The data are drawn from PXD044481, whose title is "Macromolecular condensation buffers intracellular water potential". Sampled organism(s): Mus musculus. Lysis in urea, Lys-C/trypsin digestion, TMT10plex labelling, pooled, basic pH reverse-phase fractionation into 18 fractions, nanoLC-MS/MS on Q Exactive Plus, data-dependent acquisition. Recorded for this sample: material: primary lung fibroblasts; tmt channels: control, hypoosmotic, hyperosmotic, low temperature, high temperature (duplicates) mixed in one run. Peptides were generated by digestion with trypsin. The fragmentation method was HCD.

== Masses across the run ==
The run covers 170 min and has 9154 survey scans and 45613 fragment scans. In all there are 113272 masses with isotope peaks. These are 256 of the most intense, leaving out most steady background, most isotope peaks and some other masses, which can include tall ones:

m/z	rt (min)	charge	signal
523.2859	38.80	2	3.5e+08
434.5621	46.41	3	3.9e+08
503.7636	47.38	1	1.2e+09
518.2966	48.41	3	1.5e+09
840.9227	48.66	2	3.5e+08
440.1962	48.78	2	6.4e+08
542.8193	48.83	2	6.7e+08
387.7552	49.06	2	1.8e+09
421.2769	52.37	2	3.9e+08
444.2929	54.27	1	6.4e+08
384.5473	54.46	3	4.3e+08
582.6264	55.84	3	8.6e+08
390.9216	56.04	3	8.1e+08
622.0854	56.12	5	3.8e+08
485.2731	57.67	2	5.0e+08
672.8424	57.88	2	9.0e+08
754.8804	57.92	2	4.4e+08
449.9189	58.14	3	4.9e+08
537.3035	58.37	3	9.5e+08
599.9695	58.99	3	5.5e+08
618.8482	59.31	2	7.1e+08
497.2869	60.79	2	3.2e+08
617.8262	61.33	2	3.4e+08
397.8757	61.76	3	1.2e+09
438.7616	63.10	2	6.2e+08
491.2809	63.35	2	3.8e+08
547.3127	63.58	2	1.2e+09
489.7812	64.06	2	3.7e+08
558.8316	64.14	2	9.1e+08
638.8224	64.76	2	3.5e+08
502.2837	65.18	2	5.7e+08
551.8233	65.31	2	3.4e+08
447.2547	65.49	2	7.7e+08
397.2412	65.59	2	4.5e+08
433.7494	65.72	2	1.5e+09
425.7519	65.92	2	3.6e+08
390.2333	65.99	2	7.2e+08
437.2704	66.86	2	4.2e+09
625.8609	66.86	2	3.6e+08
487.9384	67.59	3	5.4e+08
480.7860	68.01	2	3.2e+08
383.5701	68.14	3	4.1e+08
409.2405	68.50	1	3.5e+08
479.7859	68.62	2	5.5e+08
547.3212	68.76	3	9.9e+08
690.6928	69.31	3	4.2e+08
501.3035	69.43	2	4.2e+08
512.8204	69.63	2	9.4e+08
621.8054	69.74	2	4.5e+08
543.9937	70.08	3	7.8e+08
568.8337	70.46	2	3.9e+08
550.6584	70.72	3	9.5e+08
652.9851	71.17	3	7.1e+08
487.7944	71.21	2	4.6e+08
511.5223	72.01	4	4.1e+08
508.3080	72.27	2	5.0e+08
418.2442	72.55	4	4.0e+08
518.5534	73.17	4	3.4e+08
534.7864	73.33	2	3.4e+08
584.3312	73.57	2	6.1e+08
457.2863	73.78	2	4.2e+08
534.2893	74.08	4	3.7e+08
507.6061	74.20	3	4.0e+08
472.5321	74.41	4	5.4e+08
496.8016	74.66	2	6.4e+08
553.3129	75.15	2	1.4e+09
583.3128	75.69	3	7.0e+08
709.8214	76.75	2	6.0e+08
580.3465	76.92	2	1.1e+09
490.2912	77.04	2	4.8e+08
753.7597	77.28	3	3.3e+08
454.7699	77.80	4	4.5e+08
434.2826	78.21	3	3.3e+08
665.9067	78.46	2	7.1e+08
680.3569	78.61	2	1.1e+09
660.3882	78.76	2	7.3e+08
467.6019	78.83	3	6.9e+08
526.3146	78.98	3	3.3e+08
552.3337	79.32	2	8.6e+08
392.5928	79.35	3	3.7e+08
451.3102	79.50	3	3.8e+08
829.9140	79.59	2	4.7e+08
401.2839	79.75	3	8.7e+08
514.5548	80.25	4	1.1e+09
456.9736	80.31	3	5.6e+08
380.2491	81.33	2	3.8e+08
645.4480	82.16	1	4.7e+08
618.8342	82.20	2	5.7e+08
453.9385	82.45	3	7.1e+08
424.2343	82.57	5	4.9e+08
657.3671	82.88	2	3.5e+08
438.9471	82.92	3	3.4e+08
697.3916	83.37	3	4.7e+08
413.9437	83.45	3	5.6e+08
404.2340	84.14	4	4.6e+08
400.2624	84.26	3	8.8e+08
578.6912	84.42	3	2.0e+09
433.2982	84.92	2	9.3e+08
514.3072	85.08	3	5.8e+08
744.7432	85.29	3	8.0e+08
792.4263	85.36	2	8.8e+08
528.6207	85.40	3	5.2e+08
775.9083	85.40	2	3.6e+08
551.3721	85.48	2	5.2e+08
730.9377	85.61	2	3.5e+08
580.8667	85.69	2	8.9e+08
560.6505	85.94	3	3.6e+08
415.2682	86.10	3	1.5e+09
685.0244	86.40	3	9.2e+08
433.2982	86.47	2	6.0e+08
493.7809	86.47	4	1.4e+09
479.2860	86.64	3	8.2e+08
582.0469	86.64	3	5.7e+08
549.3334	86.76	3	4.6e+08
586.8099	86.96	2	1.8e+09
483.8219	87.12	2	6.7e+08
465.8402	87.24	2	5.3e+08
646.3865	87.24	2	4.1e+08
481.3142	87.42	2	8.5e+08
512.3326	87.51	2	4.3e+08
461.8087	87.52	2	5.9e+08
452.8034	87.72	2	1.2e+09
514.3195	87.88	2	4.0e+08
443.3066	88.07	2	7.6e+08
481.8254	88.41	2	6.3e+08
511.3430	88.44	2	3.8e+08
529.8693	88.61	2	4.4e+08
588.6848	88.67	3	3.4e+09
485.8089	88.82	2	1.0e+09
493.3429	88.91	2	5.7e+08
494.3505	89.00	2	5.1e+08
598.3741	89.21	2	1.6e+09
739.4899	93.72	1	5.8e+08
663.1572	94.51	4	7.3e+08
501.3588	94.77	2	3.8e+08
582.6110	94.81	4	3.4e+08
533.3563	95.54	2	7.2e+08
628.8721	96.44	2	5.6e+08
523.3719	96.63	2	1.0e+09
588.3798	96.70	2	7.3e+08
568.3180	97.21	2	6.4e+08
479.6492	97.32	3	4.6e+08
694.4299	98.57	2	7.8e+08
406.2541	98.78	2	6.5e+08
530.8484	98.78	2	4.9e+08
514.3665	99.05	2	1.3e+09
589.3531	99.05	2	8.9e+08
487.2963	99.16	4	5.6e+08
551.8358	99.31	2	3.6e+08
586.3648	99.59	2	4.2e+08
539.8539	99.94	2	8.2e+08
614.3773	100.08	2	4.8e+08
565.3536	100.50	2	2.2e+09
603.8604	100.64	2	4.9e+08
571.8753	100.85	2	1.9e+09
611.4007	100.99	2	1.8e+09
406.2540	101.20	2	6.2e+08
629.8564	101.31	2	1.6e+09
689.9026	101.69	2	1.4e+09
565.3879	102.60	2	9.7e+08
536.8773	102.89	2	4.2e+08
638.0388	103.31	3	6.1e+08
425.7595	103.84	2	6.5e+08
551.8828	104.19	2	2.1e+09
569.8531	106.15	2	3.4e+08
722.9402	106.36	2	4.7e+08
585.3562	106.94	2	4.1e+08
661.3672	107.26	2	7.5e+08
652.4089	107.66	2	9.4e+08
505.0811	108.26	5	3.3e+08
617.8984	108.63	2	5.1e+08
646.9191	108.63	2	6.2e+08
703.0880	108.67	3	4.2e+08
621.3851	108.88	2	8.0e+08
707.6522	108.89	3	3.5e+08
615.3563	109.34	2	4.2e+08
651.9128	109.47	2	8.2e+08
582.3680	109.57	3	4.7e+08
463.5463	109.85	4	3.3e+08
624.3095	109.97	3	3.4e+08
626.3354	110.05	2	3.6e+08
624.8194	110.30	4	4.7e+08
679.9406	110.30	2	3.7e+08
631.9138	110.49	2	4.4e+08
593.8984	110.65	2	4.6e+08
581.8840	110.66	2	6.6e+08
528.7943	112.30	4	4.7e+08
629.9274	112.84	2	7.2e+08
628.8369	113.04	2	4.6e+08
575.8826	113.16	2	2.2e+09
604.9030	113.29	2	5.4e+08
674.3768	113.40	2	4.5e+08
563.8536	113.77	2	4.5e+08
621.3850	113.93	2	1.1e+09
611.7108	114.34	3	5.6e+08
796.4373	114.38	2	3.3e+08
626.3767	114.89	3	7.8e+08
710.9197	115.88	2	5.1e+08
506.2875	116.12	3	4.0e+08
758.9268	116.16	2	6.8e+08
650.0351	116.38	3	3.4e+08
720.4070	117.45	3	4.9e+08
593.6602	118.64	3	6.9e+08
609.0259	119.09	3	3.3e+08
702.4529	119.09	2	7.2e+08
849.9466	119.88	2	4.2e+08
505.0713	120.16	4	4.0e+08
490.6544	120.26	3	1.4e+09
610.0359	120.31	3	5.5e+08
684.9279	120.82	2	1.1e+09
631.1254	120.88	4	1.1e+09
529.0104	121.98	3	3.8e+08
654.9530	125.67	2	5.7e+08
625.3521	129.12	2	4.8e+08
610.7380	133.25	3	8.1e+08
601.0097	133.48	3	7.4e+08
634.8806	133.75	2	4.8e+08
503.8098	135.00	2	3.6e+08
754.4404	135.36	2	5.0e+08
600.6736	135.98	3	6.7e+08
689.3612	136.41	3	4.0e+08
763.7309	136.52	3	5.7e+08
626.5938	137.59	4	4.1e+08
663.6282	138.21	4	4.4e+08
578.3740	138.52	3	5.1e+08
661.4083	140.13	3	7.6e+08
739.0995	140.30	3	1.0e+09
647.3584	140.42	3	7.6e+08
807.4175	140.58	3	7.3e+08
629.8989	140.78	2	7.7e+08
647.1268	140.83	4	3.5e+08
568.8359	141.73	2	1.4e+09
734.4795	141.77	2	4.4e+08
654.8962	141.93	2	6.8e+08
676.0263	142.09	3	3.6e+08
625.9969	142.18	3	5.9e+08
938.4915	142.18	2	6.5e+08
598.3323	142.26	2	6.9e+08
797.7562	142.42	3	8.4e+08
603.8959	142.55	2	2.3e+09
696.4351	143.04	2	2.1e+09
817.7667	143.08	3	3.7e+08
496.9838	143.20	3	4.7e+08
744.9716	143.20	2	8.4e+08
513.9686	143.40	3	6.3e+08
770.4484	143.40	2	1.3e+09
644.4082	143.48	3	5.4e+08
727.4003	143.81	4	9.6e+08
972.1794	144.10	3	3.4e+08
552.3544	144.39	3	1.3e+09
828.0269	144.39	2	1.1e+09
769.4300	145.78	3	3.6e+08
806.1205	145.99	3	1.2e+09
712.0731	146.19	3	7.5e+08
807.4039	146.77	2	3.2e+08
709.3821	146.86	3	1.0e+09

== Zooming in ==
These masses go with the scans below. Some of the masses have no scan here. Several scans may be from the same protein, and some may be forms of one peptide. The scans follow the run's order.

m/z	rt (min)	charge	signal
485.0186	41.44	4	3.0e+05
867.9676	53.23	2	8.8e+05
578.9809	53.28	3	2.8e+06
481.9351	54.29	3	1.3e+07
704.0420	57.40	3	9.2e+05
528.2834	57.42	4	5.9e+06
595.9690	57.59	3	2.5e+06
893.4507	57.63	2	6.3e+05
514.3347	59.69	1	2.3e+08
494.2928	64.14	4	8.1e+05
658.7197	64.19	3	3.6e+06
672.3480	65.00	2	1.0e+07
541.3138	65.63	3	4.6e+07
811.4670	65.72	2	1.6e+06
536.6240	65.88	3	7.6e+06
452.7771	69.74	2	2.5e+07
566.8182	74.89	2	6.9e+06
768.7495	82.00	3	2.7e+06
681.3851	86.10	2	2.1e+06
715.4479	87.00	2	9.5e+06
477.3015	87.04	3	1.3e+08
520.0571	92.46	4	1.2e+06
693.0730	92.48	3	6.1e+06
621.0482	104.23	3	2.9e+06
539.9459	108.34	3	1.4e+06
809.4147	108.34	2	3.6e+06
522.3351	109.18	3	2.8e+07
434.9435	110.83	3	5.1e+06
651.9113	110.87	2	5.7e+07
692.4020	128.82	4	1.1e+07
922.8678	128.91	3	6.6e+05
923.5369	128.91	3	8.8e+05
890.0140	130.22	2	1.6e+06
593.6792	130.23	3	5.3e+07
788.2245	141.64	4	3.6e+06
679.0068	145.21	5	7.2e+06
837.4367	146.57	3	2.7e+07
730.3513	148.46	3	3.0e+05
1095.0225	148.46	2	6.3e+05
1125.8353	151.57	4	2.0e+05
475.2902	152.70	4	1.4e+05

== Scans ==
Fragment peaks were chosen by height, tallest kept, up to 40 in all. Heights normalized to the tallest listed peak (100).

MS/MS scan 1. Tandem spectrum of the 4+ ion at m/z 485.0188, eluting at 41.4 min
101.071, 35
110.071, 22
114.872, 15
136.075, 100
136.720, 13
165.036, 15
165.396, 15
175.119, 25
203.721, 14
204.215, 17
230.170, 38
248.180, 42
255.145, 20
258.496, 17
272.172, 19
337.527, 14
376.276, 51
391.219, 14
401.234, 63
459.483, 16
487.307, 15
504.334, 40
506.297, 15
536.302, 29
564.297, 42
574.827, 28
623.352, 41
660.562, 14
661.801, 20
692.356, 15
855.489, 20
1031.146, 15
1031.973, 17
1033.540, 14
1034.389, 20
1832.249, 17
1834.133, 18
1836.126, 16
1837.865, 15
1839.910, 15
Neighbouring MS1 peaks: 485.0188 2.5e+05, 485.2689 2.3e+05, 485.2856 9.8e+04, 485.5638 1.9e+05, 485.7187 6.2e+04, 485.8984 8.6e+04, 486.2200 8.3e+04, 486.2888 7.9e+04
Proposed peptides:
* (tmt)-NGYQPHRPPGGGGGK(tmt): confident, 99%
From: 7SK snRNA methylphosphate capping enzyme (Mepce, Q8K3A9)
Ions assigned:
101.071: immonium Q
110.071: immonium H
136.075: immonium Y
230.170: intact tag
376.276: y1
391.219: internal PHR
401.234: b2
506.297: y9^2
536.302: a3
564.297: b3
574.827: y10^2
623.352: y11^2
692.356: b4
855.489: y8

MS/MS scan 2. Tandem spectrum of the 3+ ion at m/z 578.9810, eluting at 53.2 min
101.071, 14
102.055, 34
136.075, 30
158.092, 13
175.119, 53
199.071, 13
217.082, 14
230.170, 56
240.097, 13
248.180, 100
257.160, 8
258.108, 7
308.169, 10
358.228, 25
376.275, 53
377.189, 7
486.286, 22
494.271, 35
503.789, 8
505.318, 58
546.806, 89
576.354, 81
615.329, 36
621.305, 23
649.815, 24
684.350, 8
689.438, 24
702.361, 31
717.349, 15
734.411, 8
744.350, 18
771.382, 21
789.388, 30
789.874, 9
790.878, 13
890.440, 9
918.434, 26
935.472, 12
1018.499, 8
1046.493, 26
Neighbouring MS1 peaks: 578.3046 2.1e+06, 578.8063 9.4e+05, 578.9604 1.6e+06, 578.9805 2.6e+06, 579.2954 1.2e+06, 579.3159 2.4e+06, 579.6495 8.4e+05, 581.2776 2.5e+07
Proposed peptides:
* (tmt)-QQESSEQLAEK(tmt): confident, 99%
From: Supervillin (Svil, Q8K4L3)
Ions assigned:
101.071: immonium Q
102.055: immonium E
199.071: internal ES-18
217.082: internal ES
230.170: intact tag
240.097: internal QE-18
258.108: internal QE
358.228: b1
376.275: y1
486.286: b2
505.318: y2
576.354: y3
615.329: b3
684.350: b4-18
689.438: y4
702.361: b4
771.382: b5-18
789.388: b5
890.440: a6
918.434: b6
1018.499: a7
1046.493: b7

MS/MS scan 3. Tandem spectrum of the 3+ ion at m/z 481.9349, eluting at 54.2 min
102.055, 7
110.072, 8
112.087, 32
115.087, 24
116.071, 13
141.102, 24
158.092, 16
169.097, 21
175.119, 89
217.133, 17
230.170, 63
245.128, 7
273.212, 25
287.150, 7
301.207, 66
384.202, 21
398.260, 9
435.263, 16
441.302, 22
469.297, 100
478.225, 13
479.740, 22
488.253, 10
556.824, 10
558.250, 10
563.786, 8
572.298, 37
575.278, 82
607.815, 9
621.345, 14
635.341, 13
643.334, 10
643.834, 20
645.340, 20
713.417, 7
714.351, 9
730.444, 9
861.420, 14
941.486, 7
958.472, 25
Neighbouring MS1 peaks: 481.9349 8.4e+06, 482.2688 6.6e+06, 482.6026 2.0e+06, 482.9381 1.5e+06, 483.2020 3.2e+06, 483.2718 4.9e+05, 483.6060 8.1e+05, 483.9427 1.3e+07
Proposed peptides:
* (tmt)-APAPFRPSSER: confident, 99%
From: 182 kDa tankyrase-1-binding protein (Tnks1bp1, P58871)
Ions assigned:
102.055: immonium E
112.087: immonium R-17
141.102: internal PA-28
158.092: y1-17
169.097: internal PA
175.119: y1
217.133: internal PF-28
230.170: intact tag
245.128: internal PF
273.212: a1
301.207: b1
398.260: b2
435.263: b6^2
441.302: a3
469.297: b3
478.225: y4
479.740: y8-17^2
488.253: y8^2
558.250: y5-17
563.786: y10-17^2
572.298: y10^2
575.278: y5
635.341: b10^2
713.417: b5
714.351: y6-17
861.420: y7-17
958.472: y8-17

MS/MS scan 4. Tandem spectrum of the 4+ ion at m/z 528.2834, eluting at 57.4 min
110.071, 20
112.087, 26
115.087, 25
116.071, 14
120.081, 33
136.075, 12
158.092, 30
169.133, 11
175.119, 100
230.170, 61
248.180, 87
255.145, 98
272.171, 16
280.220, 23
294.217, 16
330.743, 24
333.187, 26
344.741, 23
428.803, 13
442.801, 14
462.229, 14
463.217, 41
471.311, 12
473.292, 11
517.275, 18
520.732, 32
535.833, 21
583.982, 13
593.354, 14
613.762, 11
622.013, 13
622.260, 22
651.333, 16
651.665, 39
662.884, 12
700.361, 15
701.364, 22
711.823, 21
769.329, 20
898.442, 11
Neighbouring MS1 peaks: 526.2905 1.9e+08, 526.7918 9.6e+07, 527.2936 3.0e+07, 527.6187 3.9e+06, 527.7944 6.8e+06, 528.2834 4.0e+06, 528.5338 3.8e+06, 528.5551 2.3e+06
Proposed peptides:
* (tmt)-K(tmt)TPVGEDRFC(cam)EASR: confident, 99%
From: 182 kDa tankyrase-1-binding protein (Tnks1bp1, P58871)
Ions assigned:
112.087: immonium R-17
120.081: immonium F
158.092: y1-17
175.119: y1
230.170: intact tag
294.217: b1^2
333.187: y3
344.741: b2^2
442.801: b4^2
462.229: y4
463.217: y7^2
471.311: b5^2
520.732: y8^2
535.833: b6^2
613.762: y10^2
622.260: y5
662.884: b8-17^2
711.823: y12^2
769.329: y6

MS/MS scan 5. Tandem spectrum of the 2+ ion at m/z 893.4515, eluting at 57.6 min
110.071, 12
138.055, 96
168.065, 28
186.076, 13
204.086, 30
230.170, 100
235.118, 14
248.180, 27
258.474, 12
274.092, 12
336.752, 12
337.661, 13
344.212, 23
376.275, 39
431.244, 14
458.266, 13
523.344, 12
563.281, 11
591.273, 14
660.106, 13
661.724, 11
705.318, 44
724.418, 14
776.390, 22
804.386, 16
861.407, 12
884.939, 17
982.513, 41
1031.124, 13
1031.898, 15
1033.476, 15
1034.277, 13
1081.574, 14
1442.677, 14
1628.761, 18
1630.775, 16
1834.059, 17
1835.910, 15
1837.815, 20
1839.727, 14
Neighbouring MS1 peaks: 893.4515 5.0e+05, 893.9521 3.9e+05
Proposed peptides:
* (tmt)-NSC(cam)NVGGGSGGSFK(tmt): confident, 99%
From: 7SK snRNA methylphosphate capping enzyme (Mepce, Q8K3A9)
Ions assigned:
230.170: intact tag
344.212: b1
376.275: y1
431.244: b2
523.344: y2
563.281: a3
591.273: b3
705.318: b4
724.418: y5
776.390: a5
804.386: b5
861.407: b6
884.939: prec-17^2
982.513: y9
1081.574: y10
1442.677: y13

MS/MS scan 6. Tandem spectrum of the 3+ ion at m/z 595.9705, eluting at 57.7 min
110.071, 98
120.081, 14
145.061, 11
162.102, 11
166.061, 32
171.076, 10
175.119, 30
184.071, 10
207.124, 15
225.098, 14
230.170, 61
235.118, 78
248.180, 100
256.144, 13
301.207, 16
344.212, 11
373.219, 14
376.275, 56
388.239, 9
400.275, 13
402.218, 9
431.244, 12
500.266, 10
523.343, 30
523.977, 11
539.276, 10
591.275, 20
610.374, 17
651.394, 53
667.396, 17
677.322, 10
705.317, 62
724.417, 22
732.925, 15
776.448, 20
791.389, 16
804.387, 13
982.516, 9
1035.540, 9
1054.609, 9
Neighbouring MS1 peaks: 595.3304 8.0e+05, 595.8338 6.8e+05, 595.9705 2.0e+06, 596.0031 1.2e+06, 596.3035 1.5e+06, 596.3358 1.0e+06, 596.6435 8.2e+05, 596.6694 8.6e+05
Same neutral mass as scan 5, at another charge and at about the same time. Shared peaks include scan 5's b2, b3, b4, b5, y1, y2, y5 and y9.
Proposed peptides:
* (tmt)-NSC(cam)NVGGGSGGSFK(tmt): confident, 99%
From: 7SK snRNA methylphosphate capping enzyme (Mepce, Q8K3A9)
Ions assigned:
120.081: immonium F
230.170: intact tag
344.212: b1
376.275: y1
431.244: b2
523.343: y2
591.275: b3
610.374: y3
667.396: y4
677.322: a4
705.317: b4
724.417: y5
804.387: b5
982.516: y9

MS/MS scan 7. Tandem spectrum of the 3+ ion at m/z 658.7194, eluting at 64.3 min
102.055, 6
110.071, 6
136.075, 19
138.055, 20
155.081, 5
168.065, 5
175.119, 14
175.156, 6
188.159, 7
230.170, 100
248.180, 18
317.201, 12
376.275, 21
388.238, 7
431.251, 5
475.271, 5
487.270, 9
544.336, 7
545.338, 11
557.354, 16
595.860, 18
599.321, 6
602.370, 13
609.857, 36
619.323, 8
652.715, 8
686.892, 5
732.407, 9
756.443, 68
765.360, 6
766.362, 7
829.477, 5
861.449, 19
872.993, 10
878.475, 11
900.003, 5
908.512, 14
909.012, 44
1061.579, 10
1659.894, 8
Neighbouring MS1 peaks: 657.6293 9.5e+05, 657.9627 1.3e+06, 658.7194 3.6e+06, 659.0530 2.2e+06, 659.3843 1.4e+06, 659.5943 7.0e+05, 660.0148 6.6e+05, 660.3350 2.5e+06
Proposed peptides:
* (tmt)-SASSGLEK(tmt)PGPEK(tmt): confident, 99%
From: Vascular endothelial growth factor A, long form (Vegfa, Q00731)
Ions assigned:
102.055: immonium E
230.170: intact tag
317.201: b1
376.275: y1
388.238: b2
475.271: b3
557.354: y6^2
602.370: y3
609.857: b8^2
619.323: b5
652.715: prec-18^3
686.892: b10^2
732.407: b6
756.443: y5
829.477: y12^2
861.449: b7

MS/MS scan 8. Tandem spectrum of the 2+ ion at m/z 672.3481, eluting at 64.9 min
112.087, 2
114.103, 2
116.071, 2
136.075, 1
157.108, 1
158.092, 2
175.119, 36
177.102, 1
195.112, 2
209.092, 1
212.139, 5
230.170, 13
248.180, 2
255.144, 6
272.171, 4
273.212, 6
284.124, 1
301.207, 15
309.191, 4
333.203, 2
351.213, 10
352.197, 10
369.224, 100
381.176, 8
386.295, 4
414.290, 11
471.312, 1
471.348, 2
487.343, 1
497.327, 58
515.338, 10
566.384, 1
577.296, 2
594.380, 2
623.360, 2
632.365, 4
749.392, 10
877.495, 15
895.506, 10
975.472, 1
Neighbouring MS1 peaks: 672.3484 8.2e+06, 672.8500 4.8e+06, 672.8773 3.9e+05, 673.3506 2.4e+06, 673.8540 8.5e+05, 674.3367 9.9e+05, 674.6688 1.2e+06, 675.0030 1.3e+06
Proposed peptides: unassigned

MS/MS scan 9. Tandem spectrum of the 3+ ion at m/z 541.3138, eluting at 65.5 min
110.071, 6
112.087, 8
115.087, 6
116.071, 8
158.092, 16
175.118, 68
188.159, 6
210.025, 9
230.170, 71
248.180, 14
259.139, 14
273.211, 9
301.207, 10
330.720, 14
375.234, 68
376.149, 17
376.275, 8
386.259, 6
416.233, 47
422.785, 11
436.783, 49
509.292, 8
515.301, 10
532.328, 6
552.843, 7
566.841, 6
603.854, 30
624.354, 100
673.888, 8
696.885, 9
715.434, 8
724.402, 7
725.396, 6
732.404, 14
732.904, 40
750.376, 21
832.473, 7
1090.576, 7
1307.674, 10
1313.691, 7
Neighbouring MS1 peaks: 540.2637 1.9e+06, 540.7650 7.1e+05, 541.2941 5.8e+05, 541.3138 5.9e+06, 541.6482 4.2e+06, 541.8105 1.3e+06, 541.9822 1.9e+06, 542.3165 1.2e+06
Proposed peptides:
* (tmt)-ADVK(tmt)PYDVTR: confident, 99%
From: Supervillin (Svil, Q8K4L3)
Ions assigned:
112.087: immonium R-17
158.092: y1-17
175.118: y1
230.170: intact tag
259.139: y2-17
273.211: a1
301.207: b1
375.234: y3
376.149: internal PYD
416.233: b2
436.783: b4^2
515.301: b3
566.841: b6^2
603.854: y8^2
624.354: b7^2
673.888: b8^2
750.376: y6

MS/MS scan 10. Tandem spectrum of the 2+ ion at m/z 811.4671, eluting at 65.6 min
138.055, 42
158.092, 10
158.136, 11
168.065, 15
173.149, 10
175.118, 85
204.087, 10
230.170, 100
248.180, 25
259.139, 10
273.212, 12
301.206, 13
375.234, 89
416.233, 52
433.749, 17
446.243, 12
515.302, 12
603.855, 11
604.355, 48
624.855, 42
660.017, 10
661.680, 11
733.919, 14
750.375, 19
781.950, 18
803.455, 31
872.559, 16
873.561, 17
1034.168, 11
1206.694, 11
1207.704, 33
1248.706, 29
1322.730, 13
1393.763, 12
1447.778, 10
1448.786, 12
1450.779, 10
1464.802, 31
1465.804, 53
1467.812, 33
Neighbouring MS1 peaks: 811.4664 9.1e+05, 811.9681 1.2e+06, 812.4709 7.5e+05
Same neutral mass as scan 9, in a different charge state and at about the same time. The peaks in common include scan 9's b1, b2, b3, y1, y3, y6 and y8^2.
Proposed peptides:
* (tmt)-ADVK(tmt)PYDVTR: confident, 99%
From: Supervillin (Svil, Q8K4L3)
Ions assigned:
158.092: y1-17
175.118: y1
230.170: intact tag
259.139: y2-17
273.212: a1
301.206: b1
375.234: y3
416.233: b2
515.302: b3
603.855: y8^2
750.375: y6
872.559: b4
873.561: b4+i
1206.694: y8

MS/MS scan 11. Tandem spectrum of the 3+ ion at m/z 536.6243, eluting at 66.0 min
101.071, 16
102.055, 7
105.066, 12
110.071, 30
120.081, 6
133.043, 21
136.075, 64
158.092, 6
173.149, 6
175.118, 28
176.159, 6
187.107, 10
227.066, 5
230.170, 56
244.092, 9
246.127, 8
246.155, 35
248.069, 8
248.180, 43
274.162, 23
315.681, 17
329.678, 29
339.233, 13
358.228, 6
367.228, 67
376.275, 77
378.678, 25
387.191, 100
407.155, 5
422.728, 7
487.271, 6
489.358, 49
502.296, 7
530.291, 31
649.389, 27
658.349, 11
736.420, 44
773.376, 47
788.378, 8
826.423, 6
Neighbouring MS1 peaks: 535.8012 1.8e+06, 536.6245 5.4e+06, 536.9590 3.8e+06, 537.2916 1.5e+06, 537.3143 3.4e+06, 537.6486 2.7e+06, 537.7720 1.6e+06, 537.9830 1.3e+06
Proposed peptides:
* (tmt)-HYQDVSC(cam)LK(tmt): confident, 99%
From: WD repeat-containing protein 18 (Wdr18, Q4VBE8)
Ions assigned:
101.071: immonium Q
110.071: immonium H
133.043: immonium C(cam)
136.075: immonium Y
187.107: internal VS
230.170: intact tag
244.092: internal QD
248.069: internal SC(cam)
329.678: b3^2
339.233: a1
367.228: b1
376.275: y1
378.678: b4-17^2
387.191: b4^2
407.155: internal YQD
489.358: y2
502.296: a2
530.291: b2
649.389: y3
658.349: b3
736.420: y4
773.376: b4

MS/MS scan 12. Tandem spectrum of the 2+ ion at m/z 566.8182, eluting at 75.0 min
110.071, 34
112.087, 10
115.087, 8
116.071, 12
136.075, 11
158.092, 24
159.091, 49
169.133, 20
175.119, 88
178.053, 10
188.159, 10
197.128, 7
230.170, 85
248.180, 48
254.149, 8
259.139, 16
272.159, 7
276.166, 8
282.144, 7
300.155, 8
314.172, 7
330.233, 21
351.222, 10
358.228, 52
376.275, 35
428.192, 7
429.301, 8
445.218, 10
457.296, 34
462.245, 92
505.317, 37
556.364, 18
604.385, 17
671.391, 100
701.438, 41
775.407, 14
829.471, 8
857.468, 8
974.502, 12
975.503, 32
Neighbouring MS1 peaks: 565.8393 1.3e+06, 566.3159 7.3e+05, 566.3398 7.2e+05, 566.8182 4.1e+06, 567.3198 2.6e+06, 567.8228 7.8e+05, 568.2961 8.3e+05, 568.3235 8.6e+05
Proposed peptides:
* (tmt)-QVVDWTR: confident, 99%
From: Connector enhancer of kinase suppressor of ras 3 (Cnksr3, Q8BMA3)
Ions assigned:
112.087: immonium R-17
158.092: y1-17
159.091: immonium W
175.119: y1
230.170: intact tag
259.139: y2-17
276.166: y2
314.172: internal VVD
330.233: a1
358.228: b1
429.301: a2
445.218: y3-17
457.296: b2
462.245: y3
556.364: b3
671.391: b4
775.407: y6
829.471: a5
857.468: b5

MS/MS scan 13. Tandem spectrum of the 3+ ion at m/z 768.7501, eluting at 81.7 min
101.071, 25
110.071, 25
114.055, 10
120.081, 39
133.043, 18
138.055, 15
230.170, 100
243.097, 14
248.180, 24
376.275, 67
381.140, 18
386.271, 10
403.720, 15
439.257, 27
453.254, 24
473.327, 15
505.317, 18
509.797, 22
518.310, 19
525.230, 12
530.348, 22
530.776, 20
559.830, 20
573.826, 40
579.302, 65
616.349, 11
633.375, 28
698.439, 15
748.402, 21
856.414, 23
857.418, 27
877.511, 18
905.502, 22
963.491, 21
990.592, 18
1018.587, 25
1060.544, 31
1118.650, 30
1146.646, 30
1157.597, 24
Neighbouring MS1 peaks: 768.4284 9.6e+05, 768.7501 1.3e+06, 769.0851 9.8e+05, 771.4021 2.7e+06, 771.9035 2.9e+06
Proposed peptides:
* (tmt)-RFSEGVLQPPSQDQEK(tmt) isolated at M+1: confident, 99%
From: 182 kDa tankyrase-1-binding protein (Tnks1bp1, P58871)
Ions assigned:
101.071: immonium Q
120.081: immonium F
230.170: intact tag
376.275: y1
386.271: b1
403.720: b5^2
453.254: b6^2
505.317: y2
509.797: b7^2
525.230: internal PPSQD
530.776: y7^2
573.826: b8^2
579.302: y8^2
616.349: y3-17
633.375: y3
748.402: y4
877.511: a6
905.502: b6
963.491: y6
990.592: a7
1018.587: b7
1060.544: y7
1118.650: a8
1146.646: b8
1157.597: y8

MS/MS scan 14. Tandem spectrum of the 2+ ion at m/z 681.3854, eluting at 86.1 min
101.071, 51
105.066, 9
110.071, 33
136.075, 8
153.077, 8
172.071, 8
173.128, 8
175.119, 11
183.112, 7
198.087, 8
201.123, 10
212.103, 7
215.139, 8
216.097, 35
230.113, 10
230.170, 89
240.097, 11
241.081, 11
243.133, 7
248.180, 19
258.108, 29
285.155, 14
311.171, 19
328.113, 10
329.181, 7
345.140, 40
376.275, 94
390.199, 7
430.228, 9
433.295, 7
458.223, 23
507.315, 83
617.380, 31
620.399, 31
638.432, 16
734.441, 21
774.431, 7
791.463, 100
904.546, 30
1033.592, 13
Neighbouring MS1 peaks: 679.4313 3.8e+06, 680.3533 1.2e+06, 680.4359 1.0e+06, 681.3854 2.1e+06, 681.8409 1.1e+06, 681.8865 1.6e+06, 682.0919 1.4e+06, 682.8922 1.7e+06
Proposed peptides:
* ISQEIGNLMK(tmt): confident, 99%
From: Prolyl 3-hydroxylase 1 (P3h1, Q3V1T4)
Ions assigned:
101.071: immonium Q
172.071: internal GN
173.128: a2
183.112: b2-18
198.087: internal SQ-18
201.123: b2
215.139: internal EI-28
216.097: internal SQ
230.113: internal QE-28
230.170: intact tag
240.097: internal QE-18
243.133: internal EI
258.108: internal QE
285.155: internal IGN
311.171: b3-18
329.181: b3
345.140: internal SQE
376.275: y1
430.228: a4
458.223: b4
507.315: y2
620.399: y3
734.441: y4
774.431: y5-17
791.463: y5
904.546: y6
1033.592: y7

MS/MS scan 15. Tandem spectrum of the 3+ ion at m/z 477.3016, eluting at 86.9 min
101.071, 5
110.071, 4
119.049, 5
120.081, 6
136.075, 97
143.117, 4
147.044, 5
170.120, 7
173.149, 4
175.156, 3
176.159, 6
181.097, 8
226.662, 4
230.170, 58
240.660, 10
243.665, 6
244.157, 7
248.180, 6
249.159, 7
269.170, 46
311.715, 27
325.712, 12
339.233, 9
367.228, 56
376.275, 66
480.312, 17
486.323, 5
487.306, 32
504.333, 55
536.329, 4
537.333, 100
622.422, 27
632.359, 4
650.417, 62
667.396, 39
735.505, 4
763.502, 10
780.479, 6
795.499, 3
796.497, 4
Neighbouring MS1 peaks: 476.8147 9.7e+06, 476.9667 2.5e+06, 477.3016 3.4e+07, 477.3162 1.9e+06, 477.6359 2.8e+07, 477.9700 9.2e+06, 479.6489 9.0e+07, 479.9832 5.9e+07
Proposed peptides:
* (tmt)-HLGLLYQK(tmt): confident, 99%
From: Mesothelin (Msln, Q61468)
Ions assigned:
101.071: immonium Q
110.071: immonium H
136.075: immonium Y
230.170: intact tag
240.660: b2^2
244.157: y2-17^2
269.170: b3^2
325.712: b4^2
339.233: a1
367.228: b1
376.275: y1
480.312: b2
486.323: y2-18
487.306: y2-17
504.333: y2
537.333: b3
622.422: a4
650.417: b4
667.396: y3
735.505: a5
763.502: b5
780.479: y4

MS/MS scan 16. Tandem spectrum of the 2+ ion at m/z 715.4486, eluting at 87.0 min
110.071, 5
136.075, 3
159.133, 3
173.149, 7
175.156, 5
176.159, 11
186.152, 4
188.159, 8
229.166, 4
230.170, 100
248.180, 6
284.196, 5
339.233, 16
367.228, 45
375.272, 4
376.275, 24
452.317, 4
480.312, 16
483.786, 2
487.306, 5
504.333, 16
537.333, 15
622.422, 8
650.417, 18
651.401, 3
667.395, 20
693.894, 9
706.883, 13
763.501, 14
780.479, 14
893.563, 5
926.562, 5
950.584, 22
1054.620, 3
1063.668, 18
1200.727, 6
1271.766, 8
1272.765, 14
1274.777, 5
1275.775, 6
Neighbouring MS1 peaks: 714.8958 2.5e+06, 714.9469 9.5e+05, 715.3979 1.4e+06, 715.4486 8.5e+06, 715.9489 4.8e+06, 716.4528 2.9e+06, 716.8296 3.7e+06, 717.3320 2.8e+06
The same neutral mass as scan 15, in a different charge state and at about the same time. Recurring here: scan 15's b2, b3, b4, b5, y1, y2, y3 and y4.
Proposed peptides:
* (tmt)-HLGLLYQK(tmt): confident, 99%
From: Mesothelin (Msln, Q61468)
Ions assigned:
110.071: immonium H
136.075: immonium Y
230.170: intact tag
284.196: internal LGL
339.233: a1
367.228: b1
376.275: y1
452.317: a2
480.312: b2
487.306: y2-17
504.333: y2
537.333: b3
622.422: a4
650.417: b4
667.395: y3
763.501: b5
780.479: y4
893.563: y5
926.562: b6
950.584: y6
1054.620: b7
1063.668: y7

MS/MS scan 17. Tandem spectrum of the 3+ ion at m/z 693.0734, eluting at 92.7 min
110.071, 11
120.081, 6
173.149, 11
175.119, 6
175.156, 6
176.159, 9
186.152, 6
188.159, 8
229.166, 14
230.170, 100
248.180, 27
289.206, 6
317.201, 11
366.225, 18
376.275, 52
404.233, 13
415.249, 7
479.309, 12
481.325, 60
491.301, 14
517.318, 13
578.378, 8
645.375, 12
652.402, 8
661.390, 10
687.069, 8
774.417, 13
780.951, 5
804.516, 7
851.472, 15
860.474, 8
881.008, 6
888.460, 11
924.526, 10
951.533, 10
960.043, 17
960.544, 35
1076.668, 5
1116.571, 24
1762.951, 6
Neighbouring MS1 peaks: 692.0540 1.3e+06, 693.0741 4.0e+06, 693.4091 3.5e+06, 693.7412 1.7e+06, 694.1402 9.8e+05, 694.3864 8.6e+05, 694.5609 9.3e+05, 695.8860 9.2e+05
Proposed peptides:
* (tmt)-SSLQENLDLK(tmt)DK(tmt): confident, 99%
From: Supervillin (Svil, Q8K4L3)
Ions assigned:
230.170: intact tag
289.206: a1
317.201: b1
376.275: y1
404.233: b2
481.325: y4^2
491.301: y2
517.318: b3
645.375: b4
652.402: y7^2
687.069: prec-18^3
774.417: b5
780.951: y9^2
851.472: b11^2
881.008: y11^2
888.460: b6
1076.668: y5
1116.571: b8

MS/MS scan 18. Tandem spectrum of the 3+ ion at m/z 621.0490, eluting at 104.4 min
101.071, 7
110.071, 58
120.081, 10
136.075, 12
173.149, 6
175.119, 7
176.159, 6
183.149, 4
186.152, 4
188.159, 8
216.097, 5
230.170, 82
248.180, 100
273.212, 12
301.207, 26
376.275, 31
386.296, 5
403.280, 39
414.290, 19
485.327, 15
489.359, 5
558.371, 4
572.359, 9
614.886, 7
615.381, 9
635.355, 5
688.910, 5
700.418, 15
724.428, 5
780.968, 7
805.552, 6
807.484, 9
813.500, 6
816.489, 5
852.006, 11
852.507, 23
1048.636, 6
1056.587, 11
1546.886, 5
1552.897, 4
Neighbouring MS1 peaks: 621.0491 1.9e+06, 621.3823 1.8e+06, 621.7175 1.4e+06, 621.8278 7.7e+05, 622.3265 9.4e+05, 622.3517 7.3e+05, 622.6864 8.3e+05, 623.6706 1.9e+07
Proposed peptides:
* (tmt)-ALGTQLM(ox)LLLWK(tmt): confident, 98%
From: ATP-binding cassette sub-family A member 7 (Abca7, Q91V24)
Ions assigned:
101.071: immonium Q
230.170: intact tag
273.212: a1
301.207: b1
376.275: y1
386.296: a2
414.290: b2
572.359: b4
700.418: b5
724.428: y10^2
780.968: y11^2
813.500: b6
1048.636: y6
1056.587: b8-17

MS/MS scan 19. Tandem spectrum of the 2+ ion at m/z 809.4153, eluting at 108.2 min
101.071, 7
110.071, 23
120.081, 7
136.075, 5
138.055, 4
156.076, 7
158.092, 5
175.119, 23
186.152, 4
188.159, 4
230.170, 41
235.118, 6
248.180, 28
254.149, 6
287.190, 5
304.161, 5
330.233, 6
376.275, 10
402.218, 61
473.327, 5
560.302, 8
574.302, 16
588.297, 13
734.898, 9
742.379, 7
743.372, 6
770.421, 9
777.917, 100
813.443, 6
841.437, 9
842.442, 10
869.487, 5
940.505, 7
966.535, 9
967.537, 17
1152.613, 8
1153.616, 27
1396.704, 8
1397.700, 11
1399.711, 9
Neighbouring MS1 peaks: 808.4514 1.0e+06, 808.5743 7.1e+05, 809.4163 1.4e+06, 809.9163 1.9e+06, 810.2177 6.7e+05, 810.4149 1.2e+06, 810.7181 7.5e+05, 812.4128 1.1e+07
Proposed peptides:
* (tmt)-GDWPGVVLNM(ox)ER: confident, 99%
From: Prolyl 3-hydroxylase 1 (P3h1, Q3V1T4)
Ions assigned:
158.092: y1-17
175.119: y1
230.170: intact tag
254.149: internal PGV
287.190: b1
304.161: y2
402.218: b2
560.302: a3
588.297: b3
813.443: a6
841.437: b6
869.487: y8-64
940.505: b7
966.535: y9-64
1152.613: y10-64

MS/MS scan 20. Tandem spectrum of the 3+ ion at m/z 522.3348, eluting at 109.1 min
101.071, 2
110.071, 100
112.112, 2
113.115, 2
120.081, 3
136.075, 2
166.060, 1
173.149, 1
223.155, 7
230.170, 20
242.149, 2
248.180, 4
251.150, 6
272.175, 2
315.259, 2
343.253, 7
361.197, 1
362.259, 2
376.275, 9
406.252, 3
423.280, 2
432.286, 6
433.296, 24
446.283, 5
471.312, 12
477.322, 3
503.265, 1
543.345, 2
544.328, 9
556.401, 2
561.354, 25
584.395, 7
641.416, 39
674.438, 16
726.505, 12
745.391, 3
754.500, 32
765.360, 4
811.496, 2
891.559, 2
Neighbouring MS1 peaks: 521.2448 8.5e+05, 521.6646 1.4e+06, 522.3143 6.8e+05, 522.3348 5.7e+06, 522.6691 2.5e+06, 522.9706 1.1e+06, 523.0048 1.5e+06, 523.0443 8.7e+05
Proposed peptides:
* (tmt)-LQLGLHLQGK(tmt): confident, 99%
From: WD repeat-containing protein 18 (Wdr18, Q4VBE8)
Ions assigned:
101.071: immonium Q
110.071: immonium H
223.155: internal LH-28
230.170: intact tag
242.149: internal QL
251.150: internal LH
315.259: a1
343.253: b1
376.275: y1
406.252: y5^2
433.296: y2
446.283: b6^2
471.312: b2
543.345: y3-18
544.328: y3-17
556.401: a3
561.354: y3
584.395: b3
641.416: b4
674.438: y4
726.505: a5
754.500: b5
811.496: y5
891.559: b6

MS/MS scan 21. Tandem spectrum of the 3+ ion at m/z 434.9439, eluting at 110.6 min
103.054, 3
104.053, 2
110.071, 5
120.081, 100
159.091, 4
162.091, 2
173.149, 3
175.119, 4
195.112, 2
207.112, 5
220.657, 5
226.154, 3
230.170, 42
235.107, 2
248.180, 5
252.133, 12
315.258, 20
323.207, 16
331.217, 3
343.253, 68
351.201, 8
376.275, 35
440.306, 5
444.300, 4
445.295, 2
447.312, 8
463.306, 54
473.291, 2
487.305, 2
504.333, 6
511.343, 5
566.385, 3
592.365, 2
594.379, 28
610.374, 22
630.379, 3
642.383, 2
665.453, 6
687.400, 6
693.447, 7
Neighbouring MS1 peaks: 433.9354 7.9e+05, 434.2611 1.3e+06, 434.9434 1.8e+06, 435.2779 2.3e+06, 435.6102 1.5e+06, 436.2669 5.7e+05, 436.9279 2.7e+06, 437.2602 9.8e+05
Proposed peptides:
* (tmt)-IPPGVFSK(tmt): confident, 99%
From: Prolargin (Prelp, Q9JK53)
Ions assigned:
120.081: immonium F
195.112: internal PP
207.112: internal FS-28
230.170: intact tag
235.107: internal FS
252.133: internal PPG
315.258: a1
343.253: b1
351.201: internal PPGV
376.275: y1
440.306: b2
445.295: y2-18
463.306: y2
566.385: a4
592.365: y3-18
594.379: b4
610.374: y3
665.453: a5
693.447: b5

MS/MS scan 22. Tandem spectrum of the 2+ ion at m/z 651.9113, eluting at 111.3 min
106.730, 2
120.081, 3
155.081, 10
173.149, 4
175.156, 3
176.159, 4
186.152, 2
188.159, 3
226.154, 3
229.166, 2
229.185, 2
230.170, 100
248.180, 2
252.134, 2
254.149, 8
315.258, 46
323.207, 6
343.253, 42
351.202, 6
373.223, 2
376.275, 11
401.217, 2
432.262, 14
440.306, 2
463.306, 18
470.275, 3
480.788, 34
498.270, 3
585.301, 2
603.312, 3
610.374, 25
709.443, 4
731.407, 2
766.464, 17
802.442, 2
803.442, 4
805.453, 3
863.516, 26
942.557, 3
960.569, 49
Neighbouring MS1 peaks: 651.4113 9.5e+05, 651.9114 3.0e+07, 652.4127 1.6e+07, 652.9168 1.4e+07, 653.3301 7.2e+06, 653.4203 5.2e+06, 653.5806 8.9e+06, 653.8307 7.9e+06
The same neutral mass as scan 21, at another charge. Shared peaks include scan 21's b1, b2, y1, y2 and y3.
Proposed peptides:
* (tmt)-IPPGVFSK(tmt): confident, 99%
From: Prolargin (Prelp, Q9JK53)
Ions assigned:
120.081: immonium F
155.081: internal PG
230.170: intact tag
252.134: internal PPG
254.149: internal PGV
315.258: a1
343.253: b1
351.202: internal PPGV
376.275: y1
401.217: internal PGVF
432.262: y6^2
440.306: b2
463.306: y2
480.788: y7^2
498.270: internal PPGVF
585.301: internal PPGVFS
610.374: y3
709.443: y4
766.464: y5
863.516: y6
942.557: y7-18
960.569: y7

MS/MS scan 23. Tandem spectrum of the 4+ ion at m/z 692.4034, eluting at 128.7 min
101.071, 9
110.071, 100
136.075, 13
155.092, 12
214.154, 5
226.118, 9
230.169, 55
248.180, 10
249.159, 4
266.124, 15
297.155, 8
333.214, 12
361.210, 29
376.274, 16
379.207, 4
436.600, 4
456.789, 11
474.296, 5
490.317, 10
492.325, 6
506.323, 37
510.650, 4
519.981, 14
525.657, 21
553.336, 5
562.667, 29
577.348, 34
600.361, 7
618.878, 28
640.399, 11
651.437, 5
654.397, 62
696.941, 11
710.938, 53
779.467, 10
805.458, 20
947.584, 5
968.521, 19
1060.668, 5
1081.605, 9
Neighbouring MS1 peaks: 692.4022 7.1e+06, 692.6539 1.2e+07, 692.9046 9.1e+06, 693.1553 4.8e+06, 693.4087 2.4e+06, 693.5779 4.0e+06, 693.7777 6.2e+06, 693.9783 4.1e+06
Proposed peptides:
* (tmt)-MPPK(tmt)VPQAIHQLYLDSNK(tmt): confident, 99%
From: Prolargin (Prelp, Q9JK53)
Ions assigned:
101.071: immonium Q
110.071: immonium H
136.075: immonium Y
226.118: internal PQ
230.169: intact tag
266.124: internal HQ
297.155: internal PQA
333.214: a1
361.210: b1
376.274: y1
379.207: internal IHQ
456.789: b4^2
490.317: y2
506.323: b5^2
519.981: b10^3
562.667: b11^3
577.348: y3
600.361: b12^3
618.878: b7^2
651.437: internal PPK(tmt)V
654.397: b8^2
710.938: b9^2
779.467: b10^2
805.458: y5
968.521: y6
1081.605: y7

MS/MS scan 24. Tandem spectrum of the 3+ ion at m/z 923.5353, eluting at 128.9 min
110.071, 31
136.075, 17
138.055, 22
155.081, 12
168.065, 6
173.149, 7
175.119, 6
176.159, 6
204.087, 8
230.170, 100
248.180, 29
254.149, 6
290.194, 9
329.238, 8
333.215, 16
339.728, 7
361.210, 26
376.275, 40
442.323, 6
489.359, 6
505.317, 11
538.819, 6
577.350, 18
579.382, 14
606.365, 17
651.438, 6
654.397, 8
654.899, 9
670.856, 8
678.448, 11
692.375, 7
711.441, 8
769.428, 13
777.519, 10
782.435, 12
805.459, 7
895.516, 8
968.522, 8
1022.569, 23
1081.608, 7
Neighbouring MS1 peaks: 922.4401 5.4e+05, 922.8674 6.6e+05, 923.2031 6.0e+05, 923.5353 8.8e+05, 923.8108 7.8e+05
Proposed peptides:
* (tmt)-MPPK(tmt)VPQAIHQLYLDSNK(tmt) isolated at M+2: probable, 90%
From: Prolargin (Prelp, Q9JK53)
Ions assigned:
110.071: immonium H
136.075: immonium Y
230.170: intact tag
333.215: a1
361.210: b1
376.275: y1
577.350: y3
651.438: internal PPK(tmt)V
654.397: b8^2
654.899: b8^2+i
692.375: y4
805.459: y5
968.522: y6
1081.608: y7

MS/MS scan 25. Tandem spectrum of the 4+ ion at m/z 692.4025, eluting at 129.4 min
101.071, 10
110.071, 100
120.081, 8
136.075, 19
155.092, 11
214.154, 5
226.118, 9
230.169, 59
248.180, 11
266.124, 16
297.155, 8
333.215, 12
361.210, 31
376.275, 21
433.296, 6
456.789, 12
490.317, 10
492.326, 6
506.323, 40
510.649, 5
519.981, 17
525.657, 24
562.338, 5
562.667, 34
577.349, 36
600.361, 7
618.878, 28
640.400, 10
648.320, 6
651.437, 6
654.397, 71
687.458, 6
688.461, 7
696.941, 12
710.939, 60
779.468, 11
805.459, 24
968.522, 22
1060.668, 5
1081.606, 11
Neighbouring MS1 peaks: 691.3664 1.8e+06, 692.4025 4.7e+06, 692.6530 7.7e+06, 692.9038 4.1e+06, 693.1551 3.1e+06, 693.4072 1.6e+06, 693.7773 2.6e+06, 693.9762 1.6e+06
Same precursor as scan 23. Recurring here: scan 23's b11^3, b12^3, y1, y2, y3, y5, y6 and y7.
Proposed peptides:
* (tmt)-MPPK(tmt)VPQAIHQLYLDSNK(tmt): confident, 99%
From: Prolargin (Prelp, Q9JK53)
Ions assigned:
101.071: immonium Q
110.071: immonium H
136.075: immonium Y
226.118: internal PQ
230.169: intact tag
266.124: internal HQ
297.155: internal PQA
333.215: a1
361.210: b1
376.275: y1
456.789: b4^2
490.317: y2
506.323: b5^2
519.981: b10^3
562.667: b11^3
577.349: y3
600.361: b12^3
618.878: b7^2
651.437: internal PPK(tmt)V
654.397: b8^2
710.939: b9^2
779.468: b10^2
805.459: y5
968.522: y6
1081.606: y7

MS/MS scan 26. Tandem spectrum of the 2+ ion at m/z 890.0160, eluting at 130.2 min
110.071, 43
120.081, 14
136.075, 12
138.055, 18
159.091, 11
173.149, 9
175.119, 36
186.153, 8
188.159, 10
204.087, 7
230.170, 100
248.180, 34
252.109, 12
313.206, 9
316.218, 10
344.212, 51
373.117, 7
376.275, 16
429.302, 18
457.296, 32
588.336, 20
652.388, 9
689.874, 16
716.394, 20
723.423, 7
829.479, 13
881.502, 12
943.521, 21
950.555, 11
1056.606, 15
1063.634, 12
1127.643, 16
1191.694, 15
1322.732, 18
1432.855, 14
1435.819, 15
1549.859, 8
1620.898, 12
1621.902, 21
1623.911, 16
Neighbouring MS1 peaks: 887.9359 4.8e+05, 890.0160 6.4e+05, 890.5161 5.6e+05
Proposed peptides:
* (tmt)-NLMQLNLAHNILR: confident, 99%
From: Prolargin (Prelp, Q9JK53)
Ions assigned:
110.071: immonium H
175.119: y1
230.170: intact tag
252.109: internal HN
316.218: a1
344.212: b1
429.302: a2
457.296: b2
588.336: b3
652.388: y5
689.874: b10^2
716.394: b4
723.423: y6
829.479: b5
881.502: prec-17^2
943.521: b6
950.555: y8
1056.606: b7
1063.634: y9
1127.643: b8
1191.694: y10
1322.732: y11
1435.819: y12

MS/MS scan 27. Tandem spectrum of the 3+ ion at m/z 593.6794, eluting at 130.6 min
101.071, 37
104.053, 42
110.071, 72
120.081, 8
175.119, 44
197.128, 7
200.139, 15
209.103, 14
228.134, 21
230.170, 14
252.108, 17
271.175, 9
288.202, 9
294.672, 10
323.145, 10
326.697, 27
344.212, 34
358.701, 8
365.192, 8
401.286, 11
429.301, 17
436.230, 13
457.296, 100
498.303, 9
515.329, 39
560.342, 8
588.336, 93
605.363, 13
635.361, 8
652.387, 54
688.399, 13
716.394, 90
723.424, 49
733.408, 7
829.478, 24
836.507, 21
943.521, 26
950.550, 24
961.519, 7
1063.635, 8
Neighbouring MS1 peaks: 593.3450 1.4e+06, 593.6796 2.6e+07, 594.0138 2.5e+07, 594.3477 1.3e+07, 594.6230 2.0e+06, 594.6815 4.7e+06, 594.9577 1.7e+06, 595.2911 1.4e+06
The same neutral mass as scan 26, at another charge and at about the same time. The peaks in common include that scan's b4, b5, b6, y1, y5, y6, y8 and y9.
Proposed peptides:
* (tmt)-NLMQLNLAHNILR: confident, 99%
From: Prolargin (Prelp, Q9JK53)
Ions assigned:
101.071: immonium Q
104.053: immonium M
110.071: immonium H
175.119: y1
200.139: internal LN-28
209.103: internal AH
228.134: internal LN
230.170: intact tag
252.108: internal HN
271.175: y2-17
288.202: y2
323.145: internal AHN
326.697: y5^2
344.212: b1
365.192: internal HNI
401.286: y3
429.301: a2
436.230: internal NLAH
457.296: b2
498.303: y4-17
515.329: y4
560.342: a3
588.336: b3
635.361: y5-17
652.387: y5
688.399: a4
716.394: b4
723.424: y6
829.478: b5
836.507: y7
943.521: b6
950.550: y8
1063.635: y9

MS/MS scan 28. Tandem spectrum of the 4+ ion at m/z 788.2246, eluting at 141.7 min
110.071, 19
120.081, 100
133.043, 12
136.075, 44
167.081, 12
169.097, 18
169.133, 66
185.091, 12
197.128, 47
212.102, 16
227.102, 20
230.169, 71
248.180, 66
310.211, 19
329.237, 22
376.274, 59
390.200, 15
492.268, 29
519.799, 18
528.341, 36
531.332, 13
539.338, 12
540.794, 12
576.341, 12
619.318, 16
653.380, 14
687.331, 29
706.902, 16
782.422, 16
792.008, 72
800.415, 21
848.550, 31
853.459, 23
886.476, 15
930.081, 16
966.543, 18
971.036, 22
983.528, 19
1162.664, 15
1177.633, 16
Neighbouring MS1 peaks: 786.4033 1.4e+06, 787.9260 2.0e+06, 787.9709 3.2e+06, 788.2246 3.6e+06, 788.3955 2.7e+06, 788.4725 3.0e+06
Proposed peptides:
* (tmt)-K(tmt)EK(tmt)PAILDLYIPPPPAVPYSPR isolated at M+1: probable, 90%
From: Connector enhancer of kinase suppressor of ras 3 (Cnksr3, Q8BMA3)
Ions assigned:
136.075: immonium Y
230.169: intact tag
492.268: y9^2
528.341: b8^3
540.794: y10^2
619.318: y5
792.008: b8^2
848.550: b9^2
886.476: y8
930.081: b10^2
983.528: y9
1177.633: y11

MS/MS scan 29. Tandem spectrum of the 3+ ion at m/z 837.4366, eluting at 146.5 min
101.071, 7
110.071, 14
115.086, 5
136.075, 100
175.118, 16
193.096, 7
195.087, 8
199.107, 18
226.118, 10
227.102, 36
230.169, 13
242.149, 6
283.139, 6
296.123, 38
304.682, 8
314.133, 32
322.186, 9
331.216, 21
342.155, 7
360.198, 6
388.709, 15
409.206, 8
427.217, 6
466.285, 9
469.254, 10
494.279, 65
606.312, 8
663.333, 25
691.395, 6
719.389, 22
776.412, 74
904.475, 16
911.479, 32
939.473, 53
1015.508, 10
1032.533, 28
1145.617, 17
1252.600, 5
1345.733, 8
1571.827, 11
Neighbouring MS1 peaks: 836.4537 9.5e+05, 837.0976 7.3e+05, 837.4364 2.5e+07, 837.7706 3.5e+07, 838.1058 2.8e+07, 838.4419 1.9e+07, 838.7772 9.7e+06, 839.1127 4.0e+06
Proposed peptides:
* (tmt)-TYPQGYPESLIQQLGHFFR: confident, 99%
From: Mesothelin (Msln, Q61468)
Ions assigned:
101.071: immonium Q
110.071: immonium H
136.075: immonium Y
175.118: y1
195.087: internal GH
199.107: internal PE-28
226.118: internal PQ
227.102: internal PE
230.169: intact tag
242.149: internal IQ
283.139: internal PQG
296.123: internal PES-18
314.133: internal PES
322.186: y2
331.216: b1
342.155: internal GHF
388.709: y6^2
427.217: internal PESL
466.285: a2
469.254: y3
494.279: b2
606.312: y4
663.333: y5
691.395: a4
719.389: b4
776.412: b5
904.475: y7
911.479: a6
939.473: b6
1015.508: y8-17
1032.533: y8
1145.617: y9
1252.600: b9
1345.733: y11
1571.827: y13

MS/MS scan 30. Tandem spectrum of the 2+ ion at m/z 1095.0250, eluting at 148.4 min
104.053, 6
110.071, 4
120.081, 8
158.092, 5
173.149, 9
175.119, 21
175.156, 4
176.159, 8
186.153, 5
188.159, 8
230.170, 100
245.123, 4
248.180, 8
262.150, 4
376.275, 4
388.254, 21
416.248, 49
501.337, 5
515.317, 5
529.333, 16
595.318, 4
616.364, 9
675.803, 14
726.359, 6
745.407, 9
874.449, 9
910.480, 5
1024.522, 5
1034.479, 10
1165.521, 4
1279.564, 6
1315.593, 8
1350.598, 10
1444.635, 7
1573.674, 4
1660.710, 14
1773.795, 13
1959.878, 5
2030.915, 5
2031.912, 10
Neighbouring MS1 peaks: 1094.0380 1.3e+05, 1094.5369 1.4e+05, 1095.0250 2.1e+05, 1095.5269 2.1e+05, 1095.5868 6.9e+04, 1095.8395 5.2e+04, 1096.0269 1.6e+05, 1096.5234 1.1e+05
Proposed peptides:
* (tmt)-WLSEEC(cam)MNAIMSFVSR: confident, 99%
From: Enoyl-CoA delta isomerase 2 (Eci2, Q9WUR2)
Ions assigned:
104.053: immonium M
120.081: immonium F
158.092: y1-17
175.119: y1
230.170: intact tag
245.123: y2-17
262.150: y2
388.254: a1
416.248: b1
501.337: a2
529.333: b2
595.318: y5
616.364: b3
726.359: y6
745.407: b4
874.449: b5
910.480: y8
1024.522: y9
1034.479: b6
1165.521: b7
1279.564: b8
1315.593: y11
1350.598: b9
1444.635: y12
1573.674: y13
1660.710: y14
1773.795: y15

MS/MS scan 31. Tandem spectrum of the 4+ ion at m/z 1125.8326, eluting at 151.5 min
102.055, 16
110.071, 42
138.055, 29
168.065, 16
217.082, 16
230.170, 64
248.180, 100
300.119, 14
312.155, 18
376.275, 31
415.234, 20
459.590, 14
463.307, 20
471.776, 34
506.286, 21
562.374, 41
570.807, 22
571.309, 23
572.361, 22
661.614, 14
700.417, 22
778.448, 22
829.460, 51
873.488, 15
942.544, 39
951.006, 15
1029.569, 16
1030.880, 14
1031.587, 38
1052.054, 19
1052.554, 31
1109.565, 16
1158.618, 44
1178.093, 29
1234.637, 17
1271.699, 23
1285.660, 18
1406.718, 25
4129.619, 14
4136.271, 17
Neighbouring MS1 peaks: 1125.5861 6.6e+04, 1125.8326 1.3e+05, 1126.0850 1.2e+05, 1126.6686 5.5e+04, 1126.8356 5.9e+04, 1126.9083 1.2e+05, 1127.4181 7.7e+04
Proposed peptides: not identified

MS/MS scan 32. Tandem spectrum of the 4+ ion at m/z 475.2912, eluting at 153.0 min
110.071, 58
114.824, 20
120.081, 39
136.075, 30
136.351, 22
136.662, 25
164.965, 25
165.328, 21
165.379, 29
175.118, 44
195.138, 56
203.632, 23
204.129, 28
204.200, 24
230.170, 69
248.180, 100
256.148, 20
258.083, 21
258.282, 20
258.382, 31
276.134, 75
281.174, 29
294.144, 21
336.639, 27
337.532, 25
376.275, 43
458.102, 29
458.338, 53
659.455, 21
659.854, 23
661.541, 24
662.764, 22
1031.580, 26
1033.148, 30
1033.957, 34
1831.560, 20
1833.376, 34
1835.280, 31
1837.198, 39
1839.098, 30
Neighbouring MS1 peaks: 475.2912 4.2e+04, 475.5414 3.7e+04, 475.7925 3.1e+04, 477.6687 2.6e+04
Proposed peptides: no reliable match

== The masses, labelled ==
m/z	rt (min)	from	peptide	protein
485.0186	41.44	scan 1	(tmt)-NGYQPHRPPGGGGGK(tmt)	Mepce
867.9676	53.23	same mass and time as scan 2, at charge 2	(tmt)-QQESSEQLAEK(tmt)	Svil
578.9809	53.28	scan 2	(tmt)-QQESSEQLAEK(tmt)	Svil
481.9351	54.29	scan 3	(tmt)-APAPFRPSSER	Tnks1bp1
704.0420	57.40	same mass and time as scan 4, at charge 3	(tmt)-K(tmt)TPVGEDRFC(cam)EASR	Tnks1bp1
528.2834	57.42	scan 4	(tmt)-K(tmt)TPVGEDRFC(cam)EASR	Tnks1bp1
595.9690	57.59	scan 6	(tmt)-NSC(cam)NVGGGSGGSFK(tmt)	Mepce
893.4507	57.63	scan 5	(tmt)-NSC(cam)NVGGGSGGSFK(tmt)	Mepce
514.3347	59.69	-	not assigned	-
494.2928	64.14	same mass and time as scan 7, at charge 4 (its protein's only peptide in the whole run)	(tmt)-SASSGLEK(tmt)PGPEK(tmt)	Vegfa (rests on one peptide)
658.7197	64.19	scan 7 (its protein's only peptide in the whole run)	(tmt)-SASSGLEK(tmt)PGPEK(tmt)	Vegfa (rests on one peptide)
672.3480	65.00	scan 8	not assigned	-
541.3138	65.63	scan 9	(tmt)-ADVK(tmt)PYDVTR	Svil
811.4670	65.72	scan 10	(tmt)-ADVK(tmt)PYDVTR	Svil
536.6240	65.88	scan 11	(tmt)-HYQDVSC(cam)LK(tmt)	Wdr18
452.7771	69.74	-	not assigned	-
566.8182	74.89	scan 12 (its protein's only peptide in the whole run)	(tmt)-QVVDWTR	Cnksr3 (rests on one peptide)
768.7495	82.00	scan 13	(tmt)-RFSEGVLQPPSQDQEK(tmt) isolated at M+1	Tnks1bp1
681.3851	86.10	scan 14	ISQEIGNLMK(tmt)	P3h1
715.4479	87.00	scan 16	(tmt)-HLGLLYQK(tmt)	Msln
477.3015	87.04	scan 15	(tmt)-HLGLLYQK(tmt)	Msln
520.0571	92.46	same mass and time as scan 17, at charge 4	(tmt)-SSLQENLDLK(tmt)DK(tmt)	Svil
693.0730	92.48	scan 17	(tmt)-SSLQENLDLK(tmt)DK(tmt)	Svil
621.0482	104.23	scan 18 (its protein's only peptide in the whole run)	(tmt)-ALGTQLM(ox)LLLWK(tmt)	Abca7 (rests on one peptide)
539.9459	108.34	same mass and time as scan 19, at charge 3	(tmt)-GDWPGVVLNM(ox)ER	P3h1
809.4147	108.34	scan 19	(tmt)-GDWPGVVLNM(ox)ER	P3h1
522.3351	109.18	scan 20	(tmt)-LQLGLHLQGK(tmt)	Wdr18
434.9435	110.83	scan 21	(tmt)-IPPGVFSK(tmt)	Prelp
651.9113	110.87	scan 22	(tmt)-IPPGVFSK(tmt)	Prelp
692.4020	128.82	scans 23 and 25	(tmt)-MPPK(tmt)VPQAIHQLYLDSNK(tmt)	Prelp
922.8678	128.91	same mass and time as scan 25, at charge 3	(tmt)-MPPK(tmt)VPQAIHQLYLDSNK(tmt)	Prelp
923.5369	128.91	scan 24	(tmt)-MPPK(tmt)VPQAIHQLYLDSNK(tmt) isolated at M+2	Prelp
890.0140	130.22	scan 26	(tmt)-NLMQLNLAHNILR	Prelp
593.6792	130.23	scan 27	(tmt)-NLMQLNLAHNILR	Prelp
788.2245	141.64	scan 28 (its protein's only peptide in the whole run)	(tmt)-K(tmt)EK(tmt)PAILDLYIPPPPAVPYSPR isolated at M+1	Cnksr3 (rests on one peptide)
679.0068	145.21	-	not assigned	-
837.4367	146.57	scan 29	(tmt)-TYPQGYPESLIQQLGHFFR	Msln
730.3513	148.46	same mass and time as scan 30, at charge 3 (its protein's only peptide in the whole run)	(tmt)-WLSEEC(cam)MNAIMSFVSR	Eci2 (rests on one peptide)
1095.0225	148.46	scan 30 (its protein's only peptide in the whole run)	(tmt)-WLSEEC(cam)MNAIMSFVSR	Eci2 (rests on one peptide)
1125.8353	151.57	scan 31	not assigned	-
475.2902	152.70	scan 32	not assigned	-

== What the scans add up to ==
- Scans 1, 5 and 6: 2 peptides of 7SK snRNA methylphosphate capping enzyme (Mepce, Q8K3A9). These scans cover residues 108-122 and 125-138 of its 666 residues.
- Scans 2, 9, 10 and 17: 3 peptides of Supervillin (Svil, Q8K4L3). These scans cover residues 983-994, 1042-1052 and 1661-1670 of its 2170 residues.
- Scans 3, 4 and 13: 3 peptides of 182 kDa tankyrase-1-binding protein (Tnks1bp1, P58871). These scans cover residues 145-155, 427-442 and 994-1007 of its 1720 residues.
- Scans 11 and 20: 2 peptides of WD repeat-containing protein 18 (Wdr18, Q4VBE8). These scans cover residues 120-128 and 359-368 of its 431 residues.
- Scans 12 and 28: 2 peptides of Connector enhancer of kinase suppressor of ras 3 (Cnksr3, Q8BMA3). These scans cover residues 11-17 and 336-357 of its 555 residues.
- Scans 14 and 19: 2 peptides of Prolyl 3-hydroxylase 1 (P3h1, Q3V1T4). These scans cover residues 50-61 and 420-429 of its 739 residues.
- Scans 15, 16 and 29: 2 peptides of Mesothelin (Msln, Q61468). These scans cover residues 361-379 and 474-481 of its 625 residues.
- Scans 21, 22, 23, 24, 25, 26 and 27: 3 peptides of Prolargin (Prelp, Q9JK53). These scans cover residues 182-189, 218-230 and 232-249 of its 378 residues.